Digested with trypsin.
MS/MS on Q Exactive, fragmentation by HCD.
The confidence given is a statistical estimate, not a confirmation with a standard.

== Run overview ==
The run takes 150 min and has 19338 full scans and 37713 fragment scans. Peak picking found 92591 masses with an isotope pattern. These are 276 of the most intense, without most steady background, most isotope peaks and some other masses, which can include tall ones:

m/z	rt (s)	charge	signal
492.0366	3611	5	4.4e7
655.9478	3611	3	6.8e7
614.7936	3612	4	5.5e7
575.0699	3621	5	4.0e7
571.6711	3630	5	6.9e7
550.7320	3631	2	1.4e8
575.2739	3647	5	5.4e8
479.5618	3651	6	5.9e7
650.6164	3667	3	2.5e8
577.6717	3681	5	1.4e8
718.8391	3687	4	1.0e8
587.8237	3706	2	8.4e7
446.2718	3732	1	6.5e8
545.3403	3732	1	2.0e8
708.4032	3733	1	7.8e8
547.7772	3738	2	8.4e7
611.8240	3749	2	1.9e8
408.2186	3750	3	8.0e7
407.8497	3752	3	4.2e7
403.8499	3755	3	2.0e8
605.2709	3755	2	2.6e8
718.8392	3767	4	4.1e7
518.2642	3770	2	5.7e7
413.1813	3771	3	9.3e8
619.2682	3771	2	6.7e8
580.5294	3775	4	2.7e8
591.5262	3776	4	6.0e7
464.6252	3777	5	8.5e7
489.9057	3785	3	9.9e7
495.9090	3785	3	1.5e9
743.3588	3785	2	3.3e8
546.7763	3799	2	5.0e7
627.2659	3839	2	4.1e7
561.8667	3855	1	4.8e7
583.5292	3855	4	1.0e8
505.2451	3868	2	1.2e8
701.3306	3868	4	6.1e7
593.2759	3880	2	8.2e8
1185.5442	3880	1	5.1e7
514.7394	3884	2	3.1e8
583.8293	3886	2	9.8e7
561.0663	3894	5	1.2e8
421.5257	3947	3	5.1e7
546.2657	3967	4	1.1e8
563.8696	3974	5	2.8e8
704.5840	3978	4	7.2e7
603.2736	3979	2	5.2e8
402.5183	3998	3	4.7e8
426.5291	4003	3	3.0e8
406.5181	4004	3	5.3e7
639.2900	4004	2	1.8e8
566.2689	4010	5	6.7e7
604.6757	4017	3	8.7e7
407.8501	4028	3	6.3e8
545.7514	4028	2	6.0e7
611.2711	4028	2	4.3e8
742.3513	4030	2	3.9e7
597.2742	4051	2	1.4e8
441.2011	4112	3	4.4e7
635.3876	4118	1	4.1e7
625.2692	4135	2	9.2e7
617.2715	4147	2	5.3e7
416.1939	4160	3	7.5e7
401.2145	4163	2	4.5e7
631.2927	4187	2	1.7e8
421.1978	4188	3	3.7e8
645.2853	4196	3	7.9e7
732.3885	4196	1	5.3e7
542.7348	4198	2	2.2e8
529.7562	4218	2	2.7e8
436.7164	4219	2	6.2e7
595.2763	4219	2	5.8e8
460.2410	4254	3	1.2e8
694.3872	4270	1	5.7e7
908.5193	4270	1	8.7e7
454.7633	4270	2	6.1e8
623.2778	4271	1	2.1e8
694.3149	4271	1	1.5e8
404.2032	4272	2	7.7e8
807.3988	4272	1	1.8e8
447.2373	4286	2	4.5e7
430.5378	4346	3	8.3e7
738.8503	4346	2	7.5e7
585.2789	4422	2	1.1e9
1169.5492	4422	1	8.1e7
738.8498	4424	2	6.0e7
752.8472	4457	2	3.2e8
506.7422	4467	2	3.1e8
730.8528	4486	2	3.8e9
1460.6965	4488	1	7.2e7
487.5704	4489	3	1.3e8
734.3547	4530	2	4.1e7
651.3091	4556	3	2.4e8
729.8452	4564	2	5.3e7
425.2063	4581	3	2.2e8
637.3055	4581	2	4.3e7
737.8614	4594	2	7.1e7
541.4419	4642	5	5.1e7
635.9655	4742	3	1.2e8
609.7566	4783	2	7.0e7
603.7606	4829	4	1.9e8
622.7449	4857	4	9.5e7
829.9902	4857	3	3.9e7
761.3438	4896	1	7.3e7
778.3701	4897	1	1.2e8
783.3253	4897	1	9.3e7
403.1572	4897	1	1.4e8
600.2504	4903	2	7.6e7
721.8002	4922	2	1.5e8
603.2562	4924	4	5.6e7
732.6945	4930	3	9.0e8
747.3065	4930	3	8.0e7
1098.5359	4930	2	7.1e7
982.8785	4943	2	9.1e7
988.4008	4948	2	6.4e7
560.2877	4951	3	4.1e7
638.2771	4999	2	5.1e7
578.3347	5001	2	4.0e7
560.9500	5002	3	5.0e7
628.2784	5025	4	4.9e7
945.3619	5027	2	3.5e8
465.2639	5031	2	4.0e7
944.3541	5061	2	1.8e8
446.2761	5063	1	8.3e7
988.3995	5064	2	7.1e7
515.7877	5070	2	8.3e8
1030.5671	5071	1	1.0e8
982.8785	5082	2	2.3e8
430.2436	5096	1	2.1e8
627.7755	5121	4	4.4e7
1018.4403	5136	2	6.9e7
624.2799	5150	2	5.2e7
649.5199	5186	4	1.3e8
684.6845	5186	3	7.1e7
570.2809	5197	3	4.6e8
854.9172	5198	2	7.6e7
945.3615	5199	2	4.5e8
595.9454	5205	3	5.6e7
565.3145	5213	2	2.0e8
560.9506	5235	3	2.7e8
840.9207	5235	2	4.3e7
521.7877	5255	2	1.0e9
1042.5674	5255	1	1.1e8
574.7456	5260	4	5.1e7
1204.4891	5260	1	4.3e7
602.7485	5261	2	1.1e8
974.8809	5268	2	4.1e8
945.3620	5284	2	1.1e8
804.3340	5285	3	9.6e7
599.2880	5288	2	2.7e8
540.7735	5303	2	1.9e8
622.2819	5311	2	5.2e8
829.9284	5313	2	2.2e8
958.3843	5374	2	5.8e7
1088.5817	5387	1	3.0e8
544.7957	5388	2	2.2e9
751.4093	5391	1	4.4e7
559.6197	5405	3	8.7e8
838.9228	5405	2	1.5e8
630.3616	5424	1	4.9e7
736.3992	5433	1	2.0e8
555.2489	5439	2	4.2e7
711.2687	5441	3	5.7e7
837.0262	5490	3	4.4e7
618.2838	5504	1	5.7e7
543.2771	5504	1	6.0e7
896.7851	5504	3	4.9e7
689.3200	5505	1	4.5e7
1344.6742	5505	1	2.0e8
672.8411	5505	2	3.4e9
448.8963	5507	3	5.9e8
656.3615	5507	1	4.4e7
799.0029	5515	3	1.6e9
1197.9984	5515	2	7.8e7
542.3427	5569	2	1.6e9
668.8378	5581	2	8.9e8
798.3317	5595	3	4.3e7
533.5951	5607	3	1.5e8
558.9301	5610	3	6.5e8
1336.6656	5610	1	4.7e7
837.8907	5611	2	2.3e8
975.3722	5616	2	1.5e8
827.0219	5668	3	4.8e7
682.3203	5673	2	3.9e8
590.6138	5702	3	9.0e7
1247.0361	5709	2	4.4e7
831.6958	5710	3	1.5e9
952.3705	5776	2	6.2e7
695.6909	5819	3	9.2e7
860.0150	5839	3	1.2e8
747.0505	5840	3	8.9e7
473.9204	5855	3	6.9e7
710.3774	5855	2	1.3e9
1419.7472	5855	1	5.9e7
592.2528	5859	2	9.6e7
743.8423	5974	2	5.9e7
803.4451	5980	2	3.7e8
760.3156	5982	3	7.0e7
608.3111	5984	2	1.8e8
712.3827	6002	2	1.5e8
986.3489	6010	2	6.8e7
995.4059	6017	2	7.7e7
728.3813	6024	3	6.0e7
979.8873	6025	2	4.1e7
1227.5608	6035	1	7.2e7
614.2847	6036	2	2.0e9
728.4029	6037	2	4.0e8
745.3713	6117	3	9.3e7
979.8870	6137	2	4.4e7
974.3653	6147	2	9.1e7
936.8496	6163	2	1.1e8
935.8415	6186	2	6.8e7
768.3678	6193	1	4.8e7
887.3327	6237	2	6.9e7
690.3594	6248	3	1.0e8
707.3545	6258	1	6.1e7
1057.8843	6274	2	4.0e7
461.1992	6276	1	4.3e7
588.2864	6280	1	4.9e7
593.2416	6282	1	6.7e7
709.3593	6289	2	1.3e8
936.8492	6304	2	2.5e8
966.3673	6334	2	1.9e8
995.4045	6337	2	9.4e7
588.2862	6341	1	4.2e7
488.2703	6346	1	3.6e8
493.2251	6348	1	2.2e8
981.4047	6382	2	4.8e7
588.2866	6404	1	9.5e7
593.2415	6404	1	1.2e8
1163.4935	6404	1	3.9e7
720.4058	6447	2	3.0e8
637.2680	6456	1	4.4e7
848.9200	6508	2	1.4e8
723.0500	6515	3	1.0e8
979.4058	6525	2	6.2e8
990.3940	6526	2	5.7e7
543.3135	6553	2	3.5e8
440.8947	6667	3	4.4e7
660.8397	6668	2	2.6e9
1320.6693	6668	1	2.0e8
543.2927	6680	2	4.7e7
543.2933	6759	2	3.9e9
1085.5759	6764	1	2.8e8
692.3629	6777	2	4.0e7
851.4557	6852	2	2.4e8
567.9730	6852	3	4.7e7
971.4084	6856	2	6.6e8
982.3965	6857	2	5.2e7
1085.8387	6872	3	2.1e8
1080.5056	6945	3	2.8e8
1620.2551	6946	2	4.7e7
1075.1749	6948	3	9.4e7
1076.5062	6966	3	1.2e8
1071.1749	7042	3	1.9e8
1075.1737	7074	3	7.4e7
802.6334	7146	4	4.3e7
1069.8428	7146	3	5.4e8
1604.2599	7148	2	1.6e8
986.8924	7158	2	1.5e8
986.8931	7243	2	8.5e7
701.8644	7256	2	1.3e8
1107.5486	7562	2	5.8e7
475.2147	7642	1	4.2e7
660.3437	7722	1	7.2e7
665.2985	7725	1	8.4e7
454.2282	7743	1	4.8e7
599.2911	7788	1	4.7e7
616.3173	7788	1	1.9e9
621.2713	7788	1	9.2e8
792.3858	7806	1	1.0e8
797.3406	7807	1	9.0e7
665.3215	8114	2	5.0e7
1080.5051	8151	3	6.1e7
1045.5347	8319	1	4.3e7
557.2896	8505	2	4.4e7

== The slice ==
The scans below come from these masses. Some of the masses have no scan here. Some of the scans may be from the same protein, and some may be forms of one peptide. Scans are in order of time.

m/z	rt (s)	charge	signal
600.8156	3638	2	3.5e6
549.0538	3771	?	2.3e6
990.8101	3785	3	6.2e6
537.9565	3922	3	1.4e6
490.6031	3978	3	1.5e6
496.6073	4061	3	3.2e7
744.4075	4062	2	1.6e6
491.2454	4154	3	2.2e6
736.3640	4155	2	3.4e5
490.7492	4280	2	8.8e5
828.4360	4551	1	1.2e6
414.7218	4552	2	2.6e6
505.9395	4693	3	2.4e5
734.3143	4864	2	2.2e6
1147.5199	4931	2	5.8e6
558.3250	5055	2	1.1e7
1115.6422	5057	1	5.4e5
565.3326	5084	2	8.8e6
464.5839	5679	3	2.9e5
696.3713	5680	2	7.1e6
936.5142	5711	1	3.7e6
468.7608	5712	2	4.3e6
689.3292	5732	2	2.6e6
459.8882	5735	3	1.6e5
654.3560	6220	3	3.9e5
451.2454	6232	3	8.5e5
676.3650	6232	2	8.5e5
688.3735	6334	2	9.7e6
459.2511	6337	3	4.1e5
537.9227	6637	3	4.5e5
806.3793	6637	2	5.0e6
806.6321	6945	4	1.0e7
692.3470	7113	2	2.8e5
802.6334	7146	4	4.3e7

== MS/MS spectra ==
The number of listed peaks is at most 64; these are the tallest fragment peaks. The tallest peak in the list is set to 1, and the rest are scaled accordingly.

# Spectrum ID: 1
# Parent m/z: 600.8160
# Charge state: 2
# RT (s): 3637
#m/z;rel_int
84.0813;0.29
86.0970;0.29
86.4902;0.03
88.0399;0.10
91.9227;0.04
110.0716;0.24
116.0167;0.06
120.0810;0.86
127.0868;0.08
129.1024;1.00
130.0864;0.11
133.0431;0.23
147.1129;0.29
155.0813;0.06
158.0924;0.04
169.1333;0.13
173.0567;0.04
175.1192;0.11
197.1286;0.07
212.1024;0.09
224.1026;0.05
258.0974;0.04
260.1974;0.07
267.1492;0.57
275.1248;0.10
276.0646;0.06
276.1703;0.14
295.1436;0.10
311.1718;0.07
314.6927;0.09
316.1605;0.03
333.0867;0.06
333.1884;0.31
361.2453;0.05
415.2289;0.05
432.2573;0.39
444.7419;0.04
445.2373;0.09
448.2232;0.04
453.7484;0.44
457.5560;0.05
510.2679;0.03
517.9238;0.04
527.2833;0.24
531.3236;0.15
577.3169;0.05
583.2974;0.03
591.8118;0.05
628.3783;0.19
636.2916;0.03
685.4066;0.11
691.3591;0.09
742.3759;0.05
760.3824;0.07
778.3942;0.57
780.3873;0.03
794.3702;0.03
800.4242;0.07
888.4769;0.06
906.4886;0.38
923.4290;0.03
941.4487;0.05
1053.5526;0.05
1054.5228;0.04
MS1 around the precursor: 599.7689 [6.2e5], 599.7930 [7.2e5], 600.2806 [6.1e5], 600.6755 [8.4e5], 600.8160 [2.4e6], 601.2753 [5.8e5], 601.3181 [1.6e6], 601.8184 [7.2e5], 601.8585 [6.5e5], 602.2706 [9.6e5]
Peptide matches:
- FFKSNSETIK - 99%
Explained peaks:
y1	147.1129
y2	260.1974
y3	361.2453
y5	577.3169
y6	691.3591
y7	778.3942
y8	906.4886
y8 2+	453.7484
y9	1053.5526
y9 2+	527.2833
b2	295.1436
b4	510.2679
b8	941.4487
b9	1054.5228
y1-H2O	129.1024
y1-NH3	130.0864
y7-H2O	760.3824
y8-H2O	888.4769
y8-H2O 2+	444.7419
y8-NH3 2+	445.2373
b8-H2O	923.4290
a2	267.1492
parent-H2O 2+	591.8118
internal-FK	276.1703
immonium K-NH3	84.0813
immonium L/I	86.0970
immonium F	120.0810

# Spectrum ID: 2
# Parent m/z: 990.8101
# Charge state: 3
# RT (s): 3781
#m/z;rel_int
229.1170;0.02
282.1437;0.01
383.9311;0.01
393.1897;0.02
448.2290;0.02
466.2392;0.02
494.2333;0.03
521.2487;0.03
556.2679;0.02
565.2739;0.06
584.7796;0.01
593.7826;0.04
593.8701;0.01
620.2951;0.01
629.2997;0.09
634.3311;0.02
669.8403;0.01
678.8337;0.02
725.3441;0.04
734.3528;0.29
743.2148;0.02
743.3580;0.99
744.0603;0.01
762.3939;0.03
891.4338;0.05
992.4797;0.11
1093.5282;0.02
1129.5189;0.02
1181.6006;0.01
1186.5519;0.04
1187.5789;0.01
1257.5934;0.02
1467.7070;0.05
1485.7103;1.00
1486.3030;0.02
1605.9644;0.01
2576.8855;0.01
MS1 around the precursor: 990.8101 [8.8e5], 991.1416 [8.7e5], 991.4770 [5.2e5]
Peptide matches: unidentified

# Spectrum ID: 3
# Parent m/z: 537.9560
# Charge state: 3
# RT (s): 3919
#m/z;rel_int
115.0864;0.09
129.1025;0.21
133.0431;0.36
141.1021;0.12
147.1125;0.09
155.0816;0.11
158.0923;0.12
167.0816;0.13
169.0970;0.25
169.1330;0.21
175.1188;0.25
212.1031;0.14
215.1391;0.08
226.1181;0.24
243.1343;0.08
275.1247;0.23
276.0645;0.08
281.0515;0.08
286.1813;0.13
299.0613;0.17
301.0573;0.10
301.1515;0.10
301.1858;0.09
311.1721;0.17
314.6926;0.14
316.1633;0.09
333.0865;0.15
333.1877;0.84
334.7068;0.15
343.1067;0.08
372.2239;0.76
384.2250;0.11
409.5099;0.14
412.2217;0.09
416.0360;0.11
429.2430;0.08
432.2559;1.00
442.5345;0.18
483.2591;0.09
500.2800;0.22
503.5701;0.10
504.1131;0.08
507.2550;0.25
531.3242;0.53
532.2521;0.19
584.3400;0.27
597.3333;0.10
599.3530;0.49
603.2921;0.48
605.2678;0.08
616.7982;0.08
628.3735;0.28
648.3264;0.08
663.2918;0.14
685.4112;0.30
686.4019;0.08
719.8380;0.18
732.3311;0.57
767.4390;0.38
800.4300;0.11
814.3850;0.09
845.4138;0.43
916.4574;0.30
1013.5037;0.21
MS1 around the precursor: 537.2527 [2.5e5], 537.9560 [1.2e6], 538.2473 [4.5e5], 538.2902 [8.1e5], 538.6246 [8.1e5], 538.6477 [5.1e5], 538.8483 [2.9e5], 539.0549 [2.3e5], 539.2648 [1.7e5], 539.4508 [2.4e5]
Peptide matches:
- VAKSNVPALEAC[Carbamidomethyl]PQK - 99%
Explained peaks:
y1	147.1125
y3	372.2239
y4	532.2521
y5	603.2921
y6	732.3311
y7	845.4138
y8	916.4574
y9	1013.5037
y9 2+	507.2550
b5	500.2800
b6	599.3530
b8	767.4390
b8 2+	384.2250
y1-H2O	129.1025
y12-H2O 2+	648.3264
b3-H2O 2+	141.1021
b5-NH3	483.2591
b9-NH3 2+	432.2559
internal-PA	169.0970
internal-LE-CO	215.1391
internal-PQ	226.1181
internal-LE	243.1343
internal-SNV	301.1515
internal-NVP	311.1721
internal-KSNV	429.2430
immonium C(cam)	133.0431

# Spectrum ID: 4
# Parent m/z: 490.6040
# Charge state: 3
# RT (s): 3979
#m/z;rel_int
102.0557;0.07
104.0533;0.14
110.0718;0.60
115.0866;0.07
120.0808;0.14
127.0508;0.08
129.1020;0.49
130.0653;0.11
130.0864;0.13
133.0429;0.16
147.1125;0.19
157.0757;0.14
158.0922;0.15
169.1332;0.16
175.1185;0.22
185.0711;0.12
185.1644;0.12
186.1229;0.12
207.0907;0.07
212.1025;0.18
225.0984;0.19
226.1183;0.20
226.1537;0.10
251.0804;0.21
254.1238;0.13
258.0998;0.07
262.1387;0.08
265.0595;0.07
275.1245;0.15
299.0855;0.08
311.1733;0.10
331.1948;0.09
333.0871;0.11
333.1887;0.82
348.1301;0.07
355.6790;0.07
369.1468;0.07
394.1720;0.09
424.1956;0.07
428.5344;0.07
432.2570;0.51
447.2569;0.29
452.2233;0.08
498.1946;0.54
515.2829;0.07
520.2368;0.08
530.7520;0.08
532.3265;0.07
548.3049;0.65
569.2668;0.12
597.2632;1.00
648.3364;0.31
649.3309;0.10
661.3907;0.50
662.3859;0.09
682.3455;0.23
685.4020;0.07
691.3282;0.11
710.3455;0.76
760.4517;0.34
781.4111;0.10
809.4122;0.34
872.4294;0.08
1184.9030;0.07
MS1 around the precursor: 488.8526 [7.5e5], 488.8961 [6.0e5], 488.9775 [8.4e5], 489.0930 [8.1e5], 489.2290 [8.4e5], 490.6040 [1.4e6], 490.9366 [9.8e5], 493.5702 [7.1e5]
Peptide matches:
- RD[Dehydrated]DEVIVLTGKDK - 80%
- RDD[Dehydrated]EVIVLTGKDK - 5%
These differ only in where the modification sits.
Explained peaks for the leading candidate:
y1	147.1125
y2	262.1387
y4	447.2569
y5	548.3049
y6	661.3907
y6 2+	331.1948
y7	760.4517
b2	254.1238
b3	369.1468
b4	498.1946
b5	597.2632
b6	710.3455
b6 2+	355.6790
b7	809.4122
y1-H2O	129.1020
y1-NH3	130.0864
y12-H2O 2+	648.3364
a5	569.2668
a6	682.3455
internal-GK	186.1229
immonium E	102.0557

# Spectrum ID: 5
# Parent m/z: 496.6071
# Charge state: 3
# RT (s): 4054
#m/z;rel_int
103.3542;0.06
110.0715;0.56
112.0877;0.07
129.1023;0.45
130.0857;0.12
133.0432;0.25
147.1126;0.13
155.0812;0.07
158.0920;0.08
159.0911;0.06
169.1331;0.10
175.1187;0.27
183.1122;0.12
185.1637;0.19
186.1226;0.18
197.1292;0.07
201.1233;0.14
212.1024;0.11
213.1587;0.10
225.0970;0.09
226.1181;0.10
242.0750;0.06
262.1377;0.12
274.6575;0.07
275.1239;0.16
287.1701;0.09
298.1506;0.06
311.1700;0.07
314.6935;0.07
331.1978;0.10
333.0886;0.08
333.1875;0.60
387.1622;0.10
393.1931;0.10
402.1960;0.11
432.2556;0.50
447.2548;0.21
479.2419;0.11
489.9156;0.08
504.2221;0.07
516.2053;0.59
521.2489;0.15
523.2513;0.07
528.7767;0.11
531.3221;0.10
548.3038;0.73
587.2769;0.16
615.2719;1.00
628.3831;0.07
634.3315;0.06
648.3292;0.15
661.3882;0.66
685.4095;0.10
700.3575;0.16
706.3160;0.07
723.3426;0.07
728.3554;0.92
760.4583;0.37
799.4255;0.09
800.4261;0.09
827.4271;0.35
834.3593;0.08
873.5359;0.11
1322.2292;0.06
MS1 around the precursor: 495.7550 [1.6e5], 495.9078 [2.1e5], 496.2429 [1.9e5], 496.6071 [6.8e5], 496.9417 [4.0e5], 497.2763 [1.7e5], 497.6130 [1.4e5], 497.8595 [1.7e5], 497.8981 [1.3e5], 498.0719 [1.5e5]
Peptide matches:
- RDDEVIVLTGKDK - 99%
Explained peaks:
y1	147.1126
y2	262.1377
y4	447.2548
y5	548.3038
y5 2+	274.6575
y6	661.3882
y6 2+	331.1978
y7	760.4583
y8	873.5359
b3	387.1622
b4	516.2053
b5	615.2719
b6	728.3554
b7	827.4271
y1-H2O	129.1023
y1-NH3	130.0857
a5	587.2769
a6	700.3575
a7	799.4255
internal-VI-CO	185.1637
internal-GK	186.1226
internal-VI	213.1587
internal-TGK	287.1701
internal-TGKD	402.1960
immonium R-NH3	112.0877

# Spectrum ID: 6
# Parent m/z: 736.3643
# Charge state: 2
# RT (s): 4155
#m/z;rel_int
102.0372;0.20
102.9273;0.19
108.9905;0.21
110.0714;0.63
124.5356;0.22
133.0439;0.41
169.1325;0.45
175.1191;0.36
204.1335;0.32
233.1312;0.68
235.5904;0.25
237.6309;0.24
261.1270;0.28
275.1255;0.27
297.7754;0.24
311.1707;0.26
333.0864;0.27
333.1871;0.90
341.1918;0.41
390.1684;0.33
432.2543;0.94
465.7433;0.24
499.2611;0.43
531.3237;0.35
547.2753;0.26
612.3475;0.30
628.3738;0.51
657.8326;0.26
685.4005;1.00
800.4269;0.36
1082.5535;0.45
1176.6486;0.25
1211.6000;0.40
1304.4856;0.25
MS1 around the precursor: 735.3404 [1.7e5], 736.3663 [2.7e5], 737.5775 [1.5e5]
Peptide matches:
- M[Oxidation]LEDQNLISAHGK - 99%
Explained peaks:
y2	204.1335
y3	341.1918
y5	499.2611
y6	612.3475
y10	1082.5535
y11	1211.6000
b2	261.1270
b3	390.1684
a2	233.1312
immonium H	110.0714

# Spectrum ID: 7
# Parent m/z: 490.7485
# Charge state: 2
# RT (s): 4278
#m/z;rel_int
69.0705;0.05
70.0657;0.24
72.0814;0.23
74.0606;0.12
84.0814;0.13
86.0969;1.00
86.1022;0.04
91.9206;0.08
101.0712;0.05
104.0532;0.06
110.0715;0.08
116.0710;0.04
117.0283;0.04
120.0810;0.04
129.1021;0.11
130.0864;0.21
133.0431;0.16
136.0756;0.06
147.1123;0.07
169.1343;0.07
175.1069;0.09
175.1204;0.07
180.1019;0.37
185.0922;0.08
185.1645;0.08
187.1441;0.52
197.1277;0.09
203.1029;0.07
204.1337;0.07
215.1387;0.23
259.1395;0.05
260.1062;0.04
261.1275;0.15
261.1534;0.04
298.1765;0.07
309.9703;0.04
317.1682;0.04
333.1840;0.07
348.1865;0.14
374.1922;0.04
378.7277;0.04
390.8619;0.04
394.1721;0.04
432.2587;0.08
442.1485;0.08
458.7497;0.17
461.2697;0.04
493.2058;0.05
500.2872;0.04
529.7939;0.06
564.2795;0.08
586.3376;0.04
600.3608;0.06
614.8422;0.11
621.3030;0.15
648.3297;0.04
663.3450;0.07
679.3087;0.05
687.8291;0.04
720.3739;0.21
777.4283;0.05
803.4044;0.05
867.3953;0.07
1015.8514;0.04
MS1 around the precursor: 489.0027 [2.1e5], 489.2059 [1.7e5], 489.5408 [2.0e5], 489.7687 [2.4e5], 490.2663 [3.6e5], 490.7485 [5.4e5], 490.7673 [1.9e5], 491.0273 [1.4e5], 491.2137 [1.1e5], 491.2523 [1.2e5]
Peptide matches:
- IM[Oxidation]VC[Carbamidomethyl]LSGGK - 99%
Explained peaks:
y1	147.1123
y2	204.1337
y3	261.1534
y4	348.1865
y5	461.2697
y6	621.3030
y7	720.3739
y8	867.3953
b2	261.1275
y1-H2O	129.1021
y1-NH3	130.0864
y8-CH4SO	803.4044
b2-CH4SO	197.1277
parent-CH4SO 2+	458.7497
immonium V	72.0814
immonium K-NH3	84.0814
immonium L/I	86.0969
immonium M	104.0532
immonium C(cam)	133.0431

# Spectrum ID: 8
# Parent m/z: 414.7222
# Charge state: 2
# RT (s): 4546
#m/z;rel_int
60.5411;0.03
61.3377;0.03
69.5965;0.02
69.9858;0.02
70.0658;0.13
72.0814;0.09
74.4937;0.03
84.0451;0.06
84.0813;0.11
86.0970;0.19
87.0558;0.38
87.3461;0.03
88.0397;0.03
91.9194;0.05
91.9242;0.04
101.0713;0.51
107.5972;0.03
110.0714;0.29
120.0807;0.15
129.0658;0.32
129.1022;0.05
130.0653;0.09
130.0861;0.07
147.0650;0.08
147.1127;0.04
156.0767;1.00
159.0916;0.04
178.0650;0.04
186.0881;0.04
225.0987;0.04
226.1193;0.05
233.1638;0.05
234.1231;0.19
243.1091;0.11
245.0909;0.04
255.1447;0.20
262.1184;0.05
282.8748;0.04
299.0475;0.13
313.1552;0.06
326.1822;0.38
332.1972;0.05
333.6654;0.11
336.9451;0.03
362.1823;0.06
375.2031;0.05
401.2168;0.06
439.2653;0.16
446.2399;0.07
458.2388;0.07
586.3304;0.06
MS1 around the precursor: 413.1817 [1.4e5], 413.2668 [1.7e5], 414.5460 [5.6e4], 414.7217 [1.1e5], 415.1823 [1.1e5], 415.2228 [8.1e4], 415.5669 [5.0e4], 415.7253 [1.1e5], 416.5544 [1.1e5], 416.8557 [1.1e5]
Peptide matches:
- GANFIAVH - 99%
Explained peaks:
y1	156.0767
y2	255.1447
y3	326.1822
y4	439.2653
y5	586.3304
b2	129.0658
b3	243.1091
b3-H2O	225.0987
a2	101.0713
internal-AN	186.0881
internal-NF-CO	234.1231
internal-NF	262.1184
internal-FIA	332.1972
internal-NFI	375.2031
internal-ANFI	446.2399
immonium V	72.0814
immonium L/I	86.0970
immonium N	87.0558
immonium H	110.0714
immonium F	120.0807

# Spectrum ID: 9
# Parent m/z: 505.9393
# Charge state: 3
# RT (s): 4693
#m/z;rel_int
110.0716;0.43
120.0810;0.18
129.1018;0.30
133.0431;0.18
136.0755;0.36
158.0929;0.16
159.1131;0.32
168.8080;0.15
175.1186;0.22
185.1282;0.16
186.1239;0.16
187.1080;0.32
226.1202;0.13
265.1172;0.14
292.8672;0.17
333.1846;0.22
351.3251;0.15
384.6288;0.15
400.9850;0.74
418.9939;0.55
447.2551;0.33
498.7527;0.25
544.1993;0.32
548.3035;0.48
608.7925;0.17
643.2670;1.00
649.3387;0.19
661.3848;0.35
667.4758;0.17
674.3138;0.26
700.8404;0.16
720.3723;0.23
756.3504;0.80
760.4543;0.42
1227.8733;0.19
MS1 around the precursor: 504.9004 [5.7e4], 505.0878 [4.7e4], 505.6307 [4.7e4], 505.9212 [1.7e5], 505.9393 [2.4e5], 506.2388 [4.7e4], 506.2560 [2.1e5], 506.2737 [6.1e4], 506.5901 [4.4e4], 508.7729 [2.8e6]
Compared with scan 5, the neutral mass is about 28.00 Da heavier. The peaks in common include that scan's y4, y5, y6 and y7. Moved by the same mass: scan 5's b4 to 544.1993, b5 to 643.2670, b6 to 756.3504.
Peptide matches:
- [Formyl]-RDDEVIVLTGKDK - 55%
Explained peaks:
y4	447.2551
y5	548.3035
y6	661.3848
y7	760.4543
b4	544.1993
b5	643.2670
b6	756.3504
y1-H2O	129.1018
y3-NH3 2+	187.1080

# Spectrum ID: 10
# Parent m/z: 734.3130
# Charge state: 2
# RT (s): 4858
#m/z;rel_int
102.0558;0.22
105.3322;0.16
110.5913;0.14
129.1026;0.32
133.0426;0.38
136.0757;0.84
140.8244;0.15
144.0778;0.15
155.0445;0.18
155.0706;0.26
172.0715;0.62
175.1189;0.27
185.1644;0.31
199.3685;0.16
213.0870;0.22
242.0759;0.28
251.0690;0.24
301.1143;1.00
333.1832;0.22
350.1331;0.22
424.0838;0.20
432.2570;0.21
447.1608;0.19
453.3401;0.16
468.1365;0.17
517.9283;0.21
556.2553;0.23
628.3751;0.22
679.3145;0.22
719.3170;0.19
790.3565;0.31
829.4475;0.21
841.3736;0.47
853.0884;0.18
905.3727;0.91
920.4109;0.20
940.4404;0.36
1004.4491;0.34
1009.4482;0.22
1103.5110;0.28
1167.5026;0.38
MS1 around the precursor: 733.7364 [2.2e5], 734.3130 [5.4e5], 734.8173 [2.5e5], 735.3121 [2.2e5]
Peptide matches:
- NGEYVDAYYM[Oxidation]AR - 99%
Explained peaks:
y1	175.1189
y4	556.2553
y5	719.3170
y6	790.3565
y8	1004.4491
y9	1167.5026
b2	172.0715
b3	301.1143
y9-CH4SO	1103.5110
b2-NH3	155.0445
a2	144.0778
internal-GEY	350.1331
immonium E	102.0558
immonium Y	136.0757

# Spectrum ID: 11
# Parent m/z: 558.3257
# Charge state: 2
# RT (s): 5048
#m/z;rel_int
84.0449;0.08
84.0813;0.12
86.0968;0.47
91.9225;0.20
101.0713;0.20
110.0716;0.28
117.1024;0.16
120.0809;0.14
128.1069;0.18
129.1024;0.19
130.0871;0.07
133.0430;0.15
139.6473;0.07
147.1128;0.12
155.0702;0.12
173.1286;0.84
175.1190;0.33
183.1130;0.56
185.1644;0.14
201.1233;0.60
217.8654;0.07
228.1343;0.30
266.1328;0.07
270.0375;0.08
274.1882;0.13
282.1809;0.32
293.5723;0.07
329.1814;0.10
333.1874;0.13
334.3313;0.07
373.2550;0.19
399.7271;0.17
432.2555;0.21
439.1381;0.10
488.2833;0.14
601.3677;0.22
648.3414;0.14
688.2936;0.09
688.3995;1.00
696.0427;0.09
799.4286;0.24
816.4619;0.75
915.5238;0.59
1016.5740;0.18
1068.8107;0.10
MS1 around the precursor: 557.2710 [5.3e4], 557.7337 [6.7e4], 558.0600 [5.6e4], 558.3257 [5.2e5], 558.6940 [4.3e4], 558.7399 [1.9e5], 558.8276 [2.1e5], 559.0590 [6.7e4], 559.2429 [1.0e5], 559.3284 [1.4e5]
Peptide matches:
- VTVQSLDVVR - 99%
Explained peaks:
y1	175.1190
y2	274.1882
y3	373.2550
y4	488.2833
y5	601.3677
y6	688.3995
y7	816.4619
y8	915.5238
y9	1016.5740
b2	201.1233
y7-NH3	799.4286
y7-H2O 2+	399.7271
b2-H2O	183.1130
b3-H2O	282.1809
a2	173.1286
internal-VQ	228.1343
internal-TVQ	329.1814
immonium Q-NH3	84.0449
immonium L/I	86.0968
immonium Q	101.0713

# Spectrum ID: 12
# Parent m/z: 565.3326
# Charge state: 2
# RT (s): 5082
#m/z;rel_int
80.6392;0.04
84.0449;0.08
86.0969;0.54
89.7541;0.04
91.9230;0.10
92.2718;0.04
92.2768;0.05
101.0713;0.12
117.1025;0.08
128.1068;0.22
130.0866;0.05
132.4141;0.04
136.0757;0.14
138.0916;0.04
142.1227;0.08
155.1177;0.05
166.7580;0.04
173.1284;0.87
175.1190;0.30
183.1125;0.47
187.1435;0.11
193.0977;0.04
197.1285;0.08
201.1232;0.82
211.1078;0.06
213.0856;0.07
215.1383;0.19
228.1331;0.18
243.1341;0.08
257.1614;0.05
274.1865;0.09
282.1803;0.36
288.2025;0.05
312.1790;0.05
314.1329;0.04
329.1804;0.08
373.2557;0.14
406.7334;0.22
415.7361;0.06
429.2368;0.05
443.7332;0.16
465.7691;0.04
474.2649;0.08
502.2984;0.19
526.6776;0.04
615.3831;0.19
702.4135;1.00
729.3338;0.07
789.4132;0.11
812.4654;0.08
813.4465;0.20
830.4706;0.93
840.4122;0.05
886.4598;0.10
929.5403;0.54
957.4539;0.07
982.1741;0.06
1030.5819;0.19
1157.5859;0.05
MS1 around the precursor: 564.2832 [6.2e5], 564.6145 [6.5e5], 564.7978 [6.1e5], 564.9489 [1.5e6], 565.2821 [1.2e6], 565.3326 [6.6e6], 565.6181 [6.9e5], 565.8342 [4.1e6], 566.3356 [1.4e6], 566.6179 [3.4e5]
Peptide matches: unknown

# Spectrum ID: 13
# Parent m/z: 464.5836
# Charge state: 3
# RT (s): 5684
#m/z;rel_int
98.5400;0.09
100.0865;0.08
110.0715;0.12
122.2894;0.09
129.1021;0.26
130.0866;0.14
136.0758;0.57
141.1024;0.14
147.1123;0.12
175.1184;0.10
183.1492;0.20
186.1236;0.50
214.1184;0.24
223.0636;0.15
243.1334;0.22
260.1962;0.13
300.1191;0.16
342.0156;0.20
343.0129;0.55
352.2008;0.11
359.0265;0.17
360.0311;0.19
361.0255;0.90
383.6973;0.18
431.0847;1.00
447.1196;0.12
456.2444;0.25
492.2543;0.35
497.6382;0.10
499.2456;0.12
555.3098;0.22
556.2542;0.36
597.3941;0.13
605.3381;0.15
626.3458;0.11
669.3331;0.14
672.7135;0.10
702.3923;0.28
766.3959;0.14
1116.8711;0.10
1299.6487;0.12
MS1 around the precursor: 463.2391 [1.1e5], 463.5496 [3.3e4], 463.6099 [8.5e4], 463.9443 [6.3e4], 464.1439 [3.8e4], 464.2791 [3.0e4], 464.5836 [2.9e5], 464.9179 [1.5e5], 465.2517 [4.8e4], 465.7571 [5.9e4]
Peptide matches:
- NVIEVAPLAYM[Oxidation]R - 99%
Explained peaks:
y1	175.1184
y4	556.2542
y5	669.3331
y6	766.3959
y6 2+	383.6973
b2	214.1184
b4	456.2444
b5	555.3098
b6	626.3458
y4-CH4SO	492.2543
y5-CH4SO	605.3381
y6-CH4SO	702.3923
a2	186.1236
immonium Y	136.0758

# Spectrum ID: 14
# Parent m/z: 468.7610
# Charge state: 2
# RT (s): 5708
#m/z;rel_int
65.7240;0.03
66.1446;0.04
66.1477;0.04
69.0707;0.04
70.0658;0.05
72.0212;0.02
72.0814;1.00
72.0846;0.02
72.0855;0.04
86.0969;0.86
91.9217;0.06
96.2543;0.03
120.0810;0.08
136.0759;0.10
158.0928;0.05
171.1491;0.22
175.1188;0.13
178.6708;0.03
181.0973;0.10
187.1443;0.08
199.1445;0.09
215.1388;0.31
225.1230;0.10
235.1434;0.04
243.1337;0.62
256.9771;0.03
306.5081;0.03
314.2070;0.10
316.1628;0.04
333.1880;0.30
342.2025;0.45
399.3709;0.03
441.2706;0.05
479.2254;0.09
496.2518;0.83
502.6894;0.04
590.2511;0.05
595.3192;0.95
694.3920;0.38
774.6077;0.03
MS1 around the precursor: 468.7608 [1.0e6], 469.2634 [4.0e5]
Peptide matches:
- [Formyl]-TIVVYGTR - 85%
- T[Formyl]IVVYGTR - 5%
These differ only in where the modification sits.
Explained peaks for the leading candidate:
y1	175.1188
y3	333.1880
y4	496.2518
y5	595.3192
y6	694.3920
b2	243.1337
b3	342.2025
b4	441.2706
y1-NH3	158.0928
y3-NH3	316.1628
y4-NH3	479.2254
b2-H2O	225.1230
a2	215.1388
a3	314.2070
internal-VV-CO	171.1491
internal-VV	199.1445
immonium V	72.0814
immonium L/I	86.0969
immonium Y	136.0759

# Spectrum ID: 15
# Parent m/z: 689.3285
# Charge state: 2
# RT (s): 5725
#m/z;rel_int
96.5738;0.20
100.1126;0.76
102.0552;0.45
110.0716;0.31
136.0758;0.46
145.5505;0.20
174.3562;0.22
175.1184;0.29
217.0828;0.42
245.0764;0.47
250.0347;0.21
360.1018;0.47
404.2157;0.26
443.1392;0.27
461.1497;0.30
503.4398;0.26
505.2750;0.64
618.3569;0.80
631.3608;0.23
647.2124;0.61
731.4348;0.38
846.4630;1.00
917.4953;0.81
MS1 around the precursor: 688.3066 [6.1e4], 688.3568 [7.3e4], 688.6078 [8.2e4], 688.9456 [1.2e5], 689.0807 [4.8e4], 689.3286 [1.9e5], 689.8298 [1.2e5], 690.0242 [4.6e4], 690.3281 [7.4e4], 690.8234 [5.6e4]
Peptide matches:
- DEDTADILTAASR - 99%
Explained peaks:
y1	175.1184
y5	505.2750
y6	618.3569
y7	731.4348
y8	846.4630
y9	917.4953
b2	245.0764
b3	360.1018
b4	461.1497
b6	647.2124
b4-H2O	443.1392
a2	217.0828
immonium E	102.0552

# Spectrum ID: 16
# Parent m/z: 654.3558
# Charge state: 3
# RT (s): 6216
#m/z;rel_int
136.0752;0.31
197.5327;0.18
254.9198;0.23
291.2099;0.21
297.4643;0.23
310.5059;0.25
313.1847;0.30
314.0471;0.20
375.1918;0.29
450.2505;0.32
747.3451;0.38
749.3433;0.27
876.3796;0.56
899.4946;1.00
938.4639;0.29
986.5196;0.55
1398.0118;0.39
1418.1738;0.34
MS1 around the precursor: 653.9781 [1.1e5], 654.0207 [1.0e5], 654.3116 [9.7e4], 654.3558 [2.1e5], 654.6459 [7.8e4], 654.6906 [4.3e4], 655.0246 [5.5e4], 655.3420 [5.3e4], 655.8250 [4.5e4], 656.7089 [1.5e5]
Peptide matches: unknown

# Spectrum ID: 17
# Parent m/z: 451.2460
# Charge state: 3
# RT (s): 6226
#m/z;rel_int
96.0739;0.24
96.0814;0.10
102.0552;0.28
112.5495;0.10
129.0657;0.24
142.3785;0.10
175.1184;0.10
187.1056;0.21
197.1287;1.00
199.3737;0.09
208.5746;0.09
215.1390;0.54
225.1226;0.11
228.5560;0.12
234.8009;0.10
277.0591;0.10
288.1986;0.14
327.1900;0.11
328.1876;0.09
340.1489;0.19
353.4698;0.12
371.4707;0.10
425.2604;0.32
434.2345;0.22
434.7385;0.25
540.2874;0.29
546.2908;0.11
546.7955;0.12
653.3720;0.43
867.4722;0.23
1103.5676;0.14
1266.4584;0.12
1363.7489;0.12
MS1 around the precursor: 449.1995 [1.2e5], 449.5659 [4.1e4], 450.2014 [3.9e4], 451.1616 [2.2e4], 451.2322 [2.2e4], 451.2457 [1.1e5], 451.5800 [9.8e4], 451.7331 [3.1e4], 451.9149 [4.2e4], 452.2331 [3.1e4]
Peptide matches:
- EIELDVLDHLR - 99%
Explained peaks:
y1	175.1184
y2	288.1986
y3	425.2604
y4	540.2874
y5	653.3720
y5 2+	327.1900
y7	867.4722
y7 2+	434.2345
y9-H2O 2+	546.2908
b2-H2O	225.1226
a1	102.0552
a2	215.1390
internal-LDV	328.1876
y7 2+ isotope	434.7385
y9-H2O 2+ isotope	546.7955

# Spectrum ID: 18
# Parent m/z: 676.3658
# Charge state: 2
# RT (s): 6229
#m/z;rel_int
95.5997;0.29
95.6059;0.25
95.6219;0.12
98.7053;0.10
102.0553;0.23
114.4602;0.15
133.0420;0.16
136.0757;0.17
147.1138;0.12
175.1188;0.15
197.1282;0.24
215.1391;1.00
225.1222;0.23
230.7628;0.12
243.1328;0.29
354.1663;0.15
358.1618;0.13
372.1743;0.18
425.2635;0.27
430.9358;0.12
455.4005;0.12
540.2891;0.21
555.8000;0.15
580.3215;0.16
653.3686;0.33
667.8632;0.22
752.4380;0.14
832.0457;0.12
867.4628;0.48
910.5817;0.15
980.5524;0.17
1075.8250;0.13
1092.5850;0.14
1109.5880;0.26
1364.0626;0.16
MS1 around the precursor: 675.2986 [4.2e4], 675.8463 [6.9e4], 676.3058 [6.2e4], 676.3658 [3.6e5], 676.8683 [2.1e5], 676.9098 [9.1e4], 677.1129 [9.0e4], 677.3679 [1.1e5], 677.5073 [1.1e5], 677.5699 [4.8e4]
Same neutral mass as scan 17, at another charge and at about the same time. Shared peaks include that scan's y1, y3, y4, y5 and y7.
Peptide matches:
- EIELDVLDHLR - 99%
Explained peaks:
y1	175.1188
y3	425.2635
y4	540.2891
y5	653.3686
y6	752.4380
y7	867.4628
y8	980.5524
y9	1109.5880
b2	243.1328
b3	372.1743
b2-H2O	225.1222
b3-H2O	354.1663
a1	102.0553
a2	215.1391
internal-ELD	358.1618

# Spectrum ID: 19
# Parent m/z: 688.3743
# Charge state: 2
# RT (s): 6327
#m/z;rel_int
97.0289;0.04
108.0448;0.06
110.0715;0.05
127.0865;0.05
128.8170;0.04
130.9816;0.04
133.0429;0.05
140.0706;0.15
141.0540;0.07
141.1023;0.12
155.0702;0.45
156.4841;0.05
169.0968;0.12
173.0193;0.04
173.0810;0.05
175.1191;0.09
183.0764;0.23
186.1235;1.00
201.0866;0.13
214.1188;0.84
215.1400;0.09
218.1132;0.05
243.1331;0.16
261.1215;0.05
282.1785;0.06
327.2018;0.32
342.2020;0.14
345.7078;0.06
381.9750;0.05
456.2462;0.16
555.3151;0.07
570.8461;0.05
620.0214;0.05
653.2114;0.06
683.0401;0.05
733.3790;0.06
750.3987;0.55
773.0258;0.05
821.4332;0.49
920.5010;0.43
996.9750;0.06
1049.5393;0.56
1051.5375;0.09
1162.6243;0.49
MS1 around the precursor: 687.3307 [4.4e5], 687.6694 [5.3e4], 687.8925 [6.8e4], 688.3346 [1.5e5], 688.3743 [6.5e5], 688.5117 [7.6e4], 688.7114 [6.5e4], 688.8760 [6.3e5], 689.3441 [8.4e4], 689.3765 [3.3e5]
Against scan 13, this peptide measures about 15.99 Da lighter. Recurring here: scan 13's b2, b4, b5 and y1. Shifted by that mass: that scan's y6 to 750.3987.
Peptide matches:
- NVIEVAPLAYMR - 99%
Explained peaks:
y1	175.1191
y6	750.3987
y7	821.4332
y8	920.5010
y9	1049.5393
y10	1162.6243
b2	214.1188
b3	327.2018
b4	456.2462
b5	555.3151
y6-NH3	733.3790
a2	186.1235
internal-AP-CO	141.1023
internal-AP	169.0968
internal-IE-CO	215.1400
internal-IE	243.1331
internal-VIE	342.2020

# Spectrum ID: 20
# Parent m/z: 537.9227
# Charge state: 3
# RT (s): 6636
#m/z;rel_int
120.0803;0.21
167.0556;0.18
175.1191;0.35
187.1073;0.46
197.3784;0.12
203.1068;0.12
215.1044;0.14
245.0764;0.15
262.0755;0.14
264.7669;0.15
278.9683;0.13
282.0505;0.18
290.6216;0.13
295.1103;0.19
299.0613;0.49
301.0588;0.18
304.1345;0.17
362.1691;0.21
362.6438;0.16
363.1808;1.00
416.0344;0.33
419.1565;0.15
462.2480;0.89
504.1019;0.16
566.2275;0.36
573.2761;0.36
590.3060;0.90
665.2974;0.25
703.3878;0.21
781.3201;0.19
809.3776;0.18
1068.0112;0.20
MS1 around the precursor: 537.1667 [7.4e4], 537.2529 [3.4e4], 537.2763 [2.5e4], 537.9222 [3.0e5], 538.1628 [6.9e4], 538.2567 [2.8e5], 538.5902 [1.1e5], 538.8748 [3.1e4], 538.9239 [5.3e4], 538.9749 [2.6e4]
Peptide matches:
- DVFM[Oxidation]GVDELQVGMR - 99%
Explained peaks:
y1	175.1191
y3	363.1808
y4	462.2480
y5	590.3060
y6	703.3878
b2	215.1044
b3	362.1691
b5	566.2275
b6	665.2974
y5-NH3	573.2761
a2	187.1073
internal-DE	245.0764
internal-FM[Oxidation]	295.1103
internal-M[Oxidation]GV	304.1345
internal-M[Oxidation]GVD	419.1565
immonium F	120.0803

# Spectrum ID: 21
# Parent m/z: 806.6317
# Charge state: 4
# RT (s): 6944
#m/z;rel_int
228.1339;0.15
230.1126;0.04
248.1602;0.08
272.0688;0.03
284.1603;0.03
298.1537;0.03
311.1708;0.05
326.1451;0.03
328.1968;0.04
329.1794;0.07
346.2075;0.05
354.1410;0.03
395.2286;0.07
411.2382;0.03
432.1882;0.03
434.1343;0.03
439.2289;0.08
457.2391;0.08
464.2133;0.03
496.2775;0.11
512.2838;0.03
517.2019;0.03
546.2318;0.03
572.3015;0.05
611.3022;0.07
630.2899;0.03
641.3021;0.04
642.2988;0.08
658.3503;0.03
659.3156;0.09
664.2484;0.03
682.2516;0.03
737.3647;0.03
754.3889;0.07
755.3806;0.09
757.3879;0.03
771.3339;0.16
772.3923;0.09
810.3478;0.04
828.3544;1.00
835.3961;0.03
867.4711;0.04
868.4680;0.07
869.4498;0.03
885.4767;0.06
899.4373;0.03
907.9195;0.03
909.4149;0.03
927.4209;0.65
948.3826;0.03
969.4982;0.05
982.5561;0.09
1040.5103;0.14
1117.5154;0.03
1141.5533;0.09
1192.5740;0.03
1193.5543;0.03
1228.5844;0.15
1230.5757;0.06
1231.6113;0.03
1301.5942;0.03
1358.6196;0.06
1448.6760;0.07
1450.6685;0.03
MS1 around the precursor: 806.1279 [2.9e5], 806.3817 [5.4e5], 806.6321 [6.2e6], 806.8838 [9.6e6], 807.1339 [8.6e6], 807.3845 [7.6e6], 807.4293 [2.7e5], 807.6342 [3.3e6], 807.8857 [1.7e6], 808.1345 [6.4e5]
Peptide matches: no confident match

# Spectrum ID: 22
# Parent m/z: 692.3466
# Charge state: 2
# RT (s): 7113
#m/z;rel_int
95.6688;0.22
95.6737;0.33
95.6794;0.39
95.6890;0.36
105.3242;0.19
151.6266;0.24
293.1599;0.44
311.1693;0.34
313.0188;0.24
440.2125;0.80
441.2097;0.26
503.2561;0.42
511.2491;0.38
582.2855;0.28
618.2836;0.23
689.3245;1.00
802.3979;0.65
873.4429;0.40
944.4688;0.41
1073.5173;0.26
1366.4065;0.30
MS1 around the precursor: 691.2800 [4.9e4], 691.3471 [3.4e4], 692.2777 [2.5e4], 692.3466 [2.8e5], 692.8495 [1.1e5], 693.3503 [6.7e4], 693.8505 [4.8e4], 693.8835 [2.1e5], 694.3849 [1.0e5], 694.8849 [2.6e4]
Peptide matches: no confident match

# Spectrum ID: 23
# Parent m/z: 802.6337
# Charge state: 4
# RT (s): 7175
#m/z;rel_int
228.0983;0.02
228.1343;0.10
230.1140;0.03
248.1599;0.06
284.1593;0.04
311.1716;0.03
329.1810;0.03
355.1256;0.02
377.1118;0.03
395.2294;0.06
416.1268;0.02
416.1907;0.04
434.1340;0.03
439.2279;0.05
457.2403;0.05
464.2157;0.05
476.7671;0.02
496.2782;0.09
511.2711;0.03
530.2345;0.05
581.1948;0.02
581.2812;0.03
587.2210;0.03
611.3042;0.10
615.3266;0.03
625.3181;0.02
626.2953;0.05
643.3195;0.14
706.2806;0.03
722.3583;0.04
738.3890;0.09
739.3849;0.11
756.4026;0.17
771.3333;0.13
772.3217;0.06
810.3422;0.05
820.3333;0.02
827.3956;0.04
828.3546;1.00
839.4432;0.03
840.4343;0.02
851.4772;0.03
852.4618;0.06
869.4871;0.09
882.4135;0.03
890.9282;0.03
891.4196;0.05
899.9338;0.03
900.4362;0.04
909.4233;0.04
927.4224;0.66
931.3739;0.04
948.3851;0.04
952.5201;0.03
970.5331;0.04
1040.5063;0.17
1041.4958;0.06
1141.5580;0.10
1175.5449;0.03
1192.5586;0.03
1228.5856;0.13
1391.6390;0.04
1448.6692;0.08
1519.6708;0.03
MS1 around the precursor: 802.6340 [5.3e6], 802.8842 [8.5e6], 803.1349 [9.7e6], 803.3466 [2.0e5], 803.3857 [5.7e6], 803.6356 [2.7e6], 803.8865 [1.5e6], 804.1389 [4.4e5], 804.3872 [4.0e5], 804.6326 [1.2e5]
Peptide matches: unknown

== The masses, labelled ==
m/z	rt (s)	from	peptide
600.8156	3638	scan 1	FFKSNSETIK
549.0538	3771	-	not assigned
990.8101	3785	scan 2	not assigned
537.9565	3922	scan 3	VAKSNVPALEAC[Carbamidomethyl]PQK
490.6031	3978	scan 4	RD[Dehydrated]DEVIVLTGKDK (site uncertain)
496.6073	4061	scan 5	RDDEVIVLTGKDK
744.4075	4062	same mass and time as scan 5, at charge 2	RDDEVIVLTGKDK
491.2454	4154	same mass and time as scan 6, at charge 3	M[Oxidation]LEDQNLISAHGK
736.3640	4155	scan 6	M[Oxidation]LEDQNLISAHGK
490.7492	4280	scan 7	IM[Oxidation]VC[Carbamidomethyl]LSGGK
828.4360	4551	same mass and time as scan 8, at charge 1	GANFIAVH
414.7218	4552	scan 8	GANFIAVH
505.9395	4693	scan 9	[Formyl]-RDDEVIVLTGKDK (uncertain)
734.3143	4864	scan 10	NGEYVDAYYM[Oxidation]AR
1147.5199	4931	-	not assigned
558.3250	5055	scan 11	VTVQSLDVVR
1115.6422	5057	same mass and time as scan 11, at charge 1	VTVQSLDVVR
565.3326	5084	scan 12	not assigned
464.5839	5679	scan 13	NVIEVAPLAYM[Oxidation]R
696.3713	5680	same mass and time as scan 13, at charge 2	NVIEVAPLAYM[Oxidation]R
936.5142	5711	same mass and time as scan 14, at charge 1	[Formyl]-TIVVYGTR (site uncertain)
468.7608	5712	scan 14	[Formyl]-TIVVYGTR (site uncertain)
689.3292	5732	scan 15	DEDTADILTAASR
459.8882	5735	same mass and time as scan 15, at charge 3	DEDTADILTAASR
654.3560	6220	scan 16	not assigned
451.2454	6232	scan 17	EIELDVLDHLR
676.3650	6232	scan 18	EIELDVLDHLR
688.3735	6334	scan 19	NVIEVAPLAYMR
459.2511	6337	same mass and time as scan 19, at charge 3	NVIEVAPLAYMR
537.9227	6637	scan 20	DVFM[Oxidation]GVDELQVGMR
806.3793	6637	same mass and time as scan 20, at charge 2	DVFM[Oxidation]GVDELQVGMR
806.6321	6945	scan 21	not assigned
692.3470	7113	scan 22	not assigned
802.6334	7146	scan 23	not assigned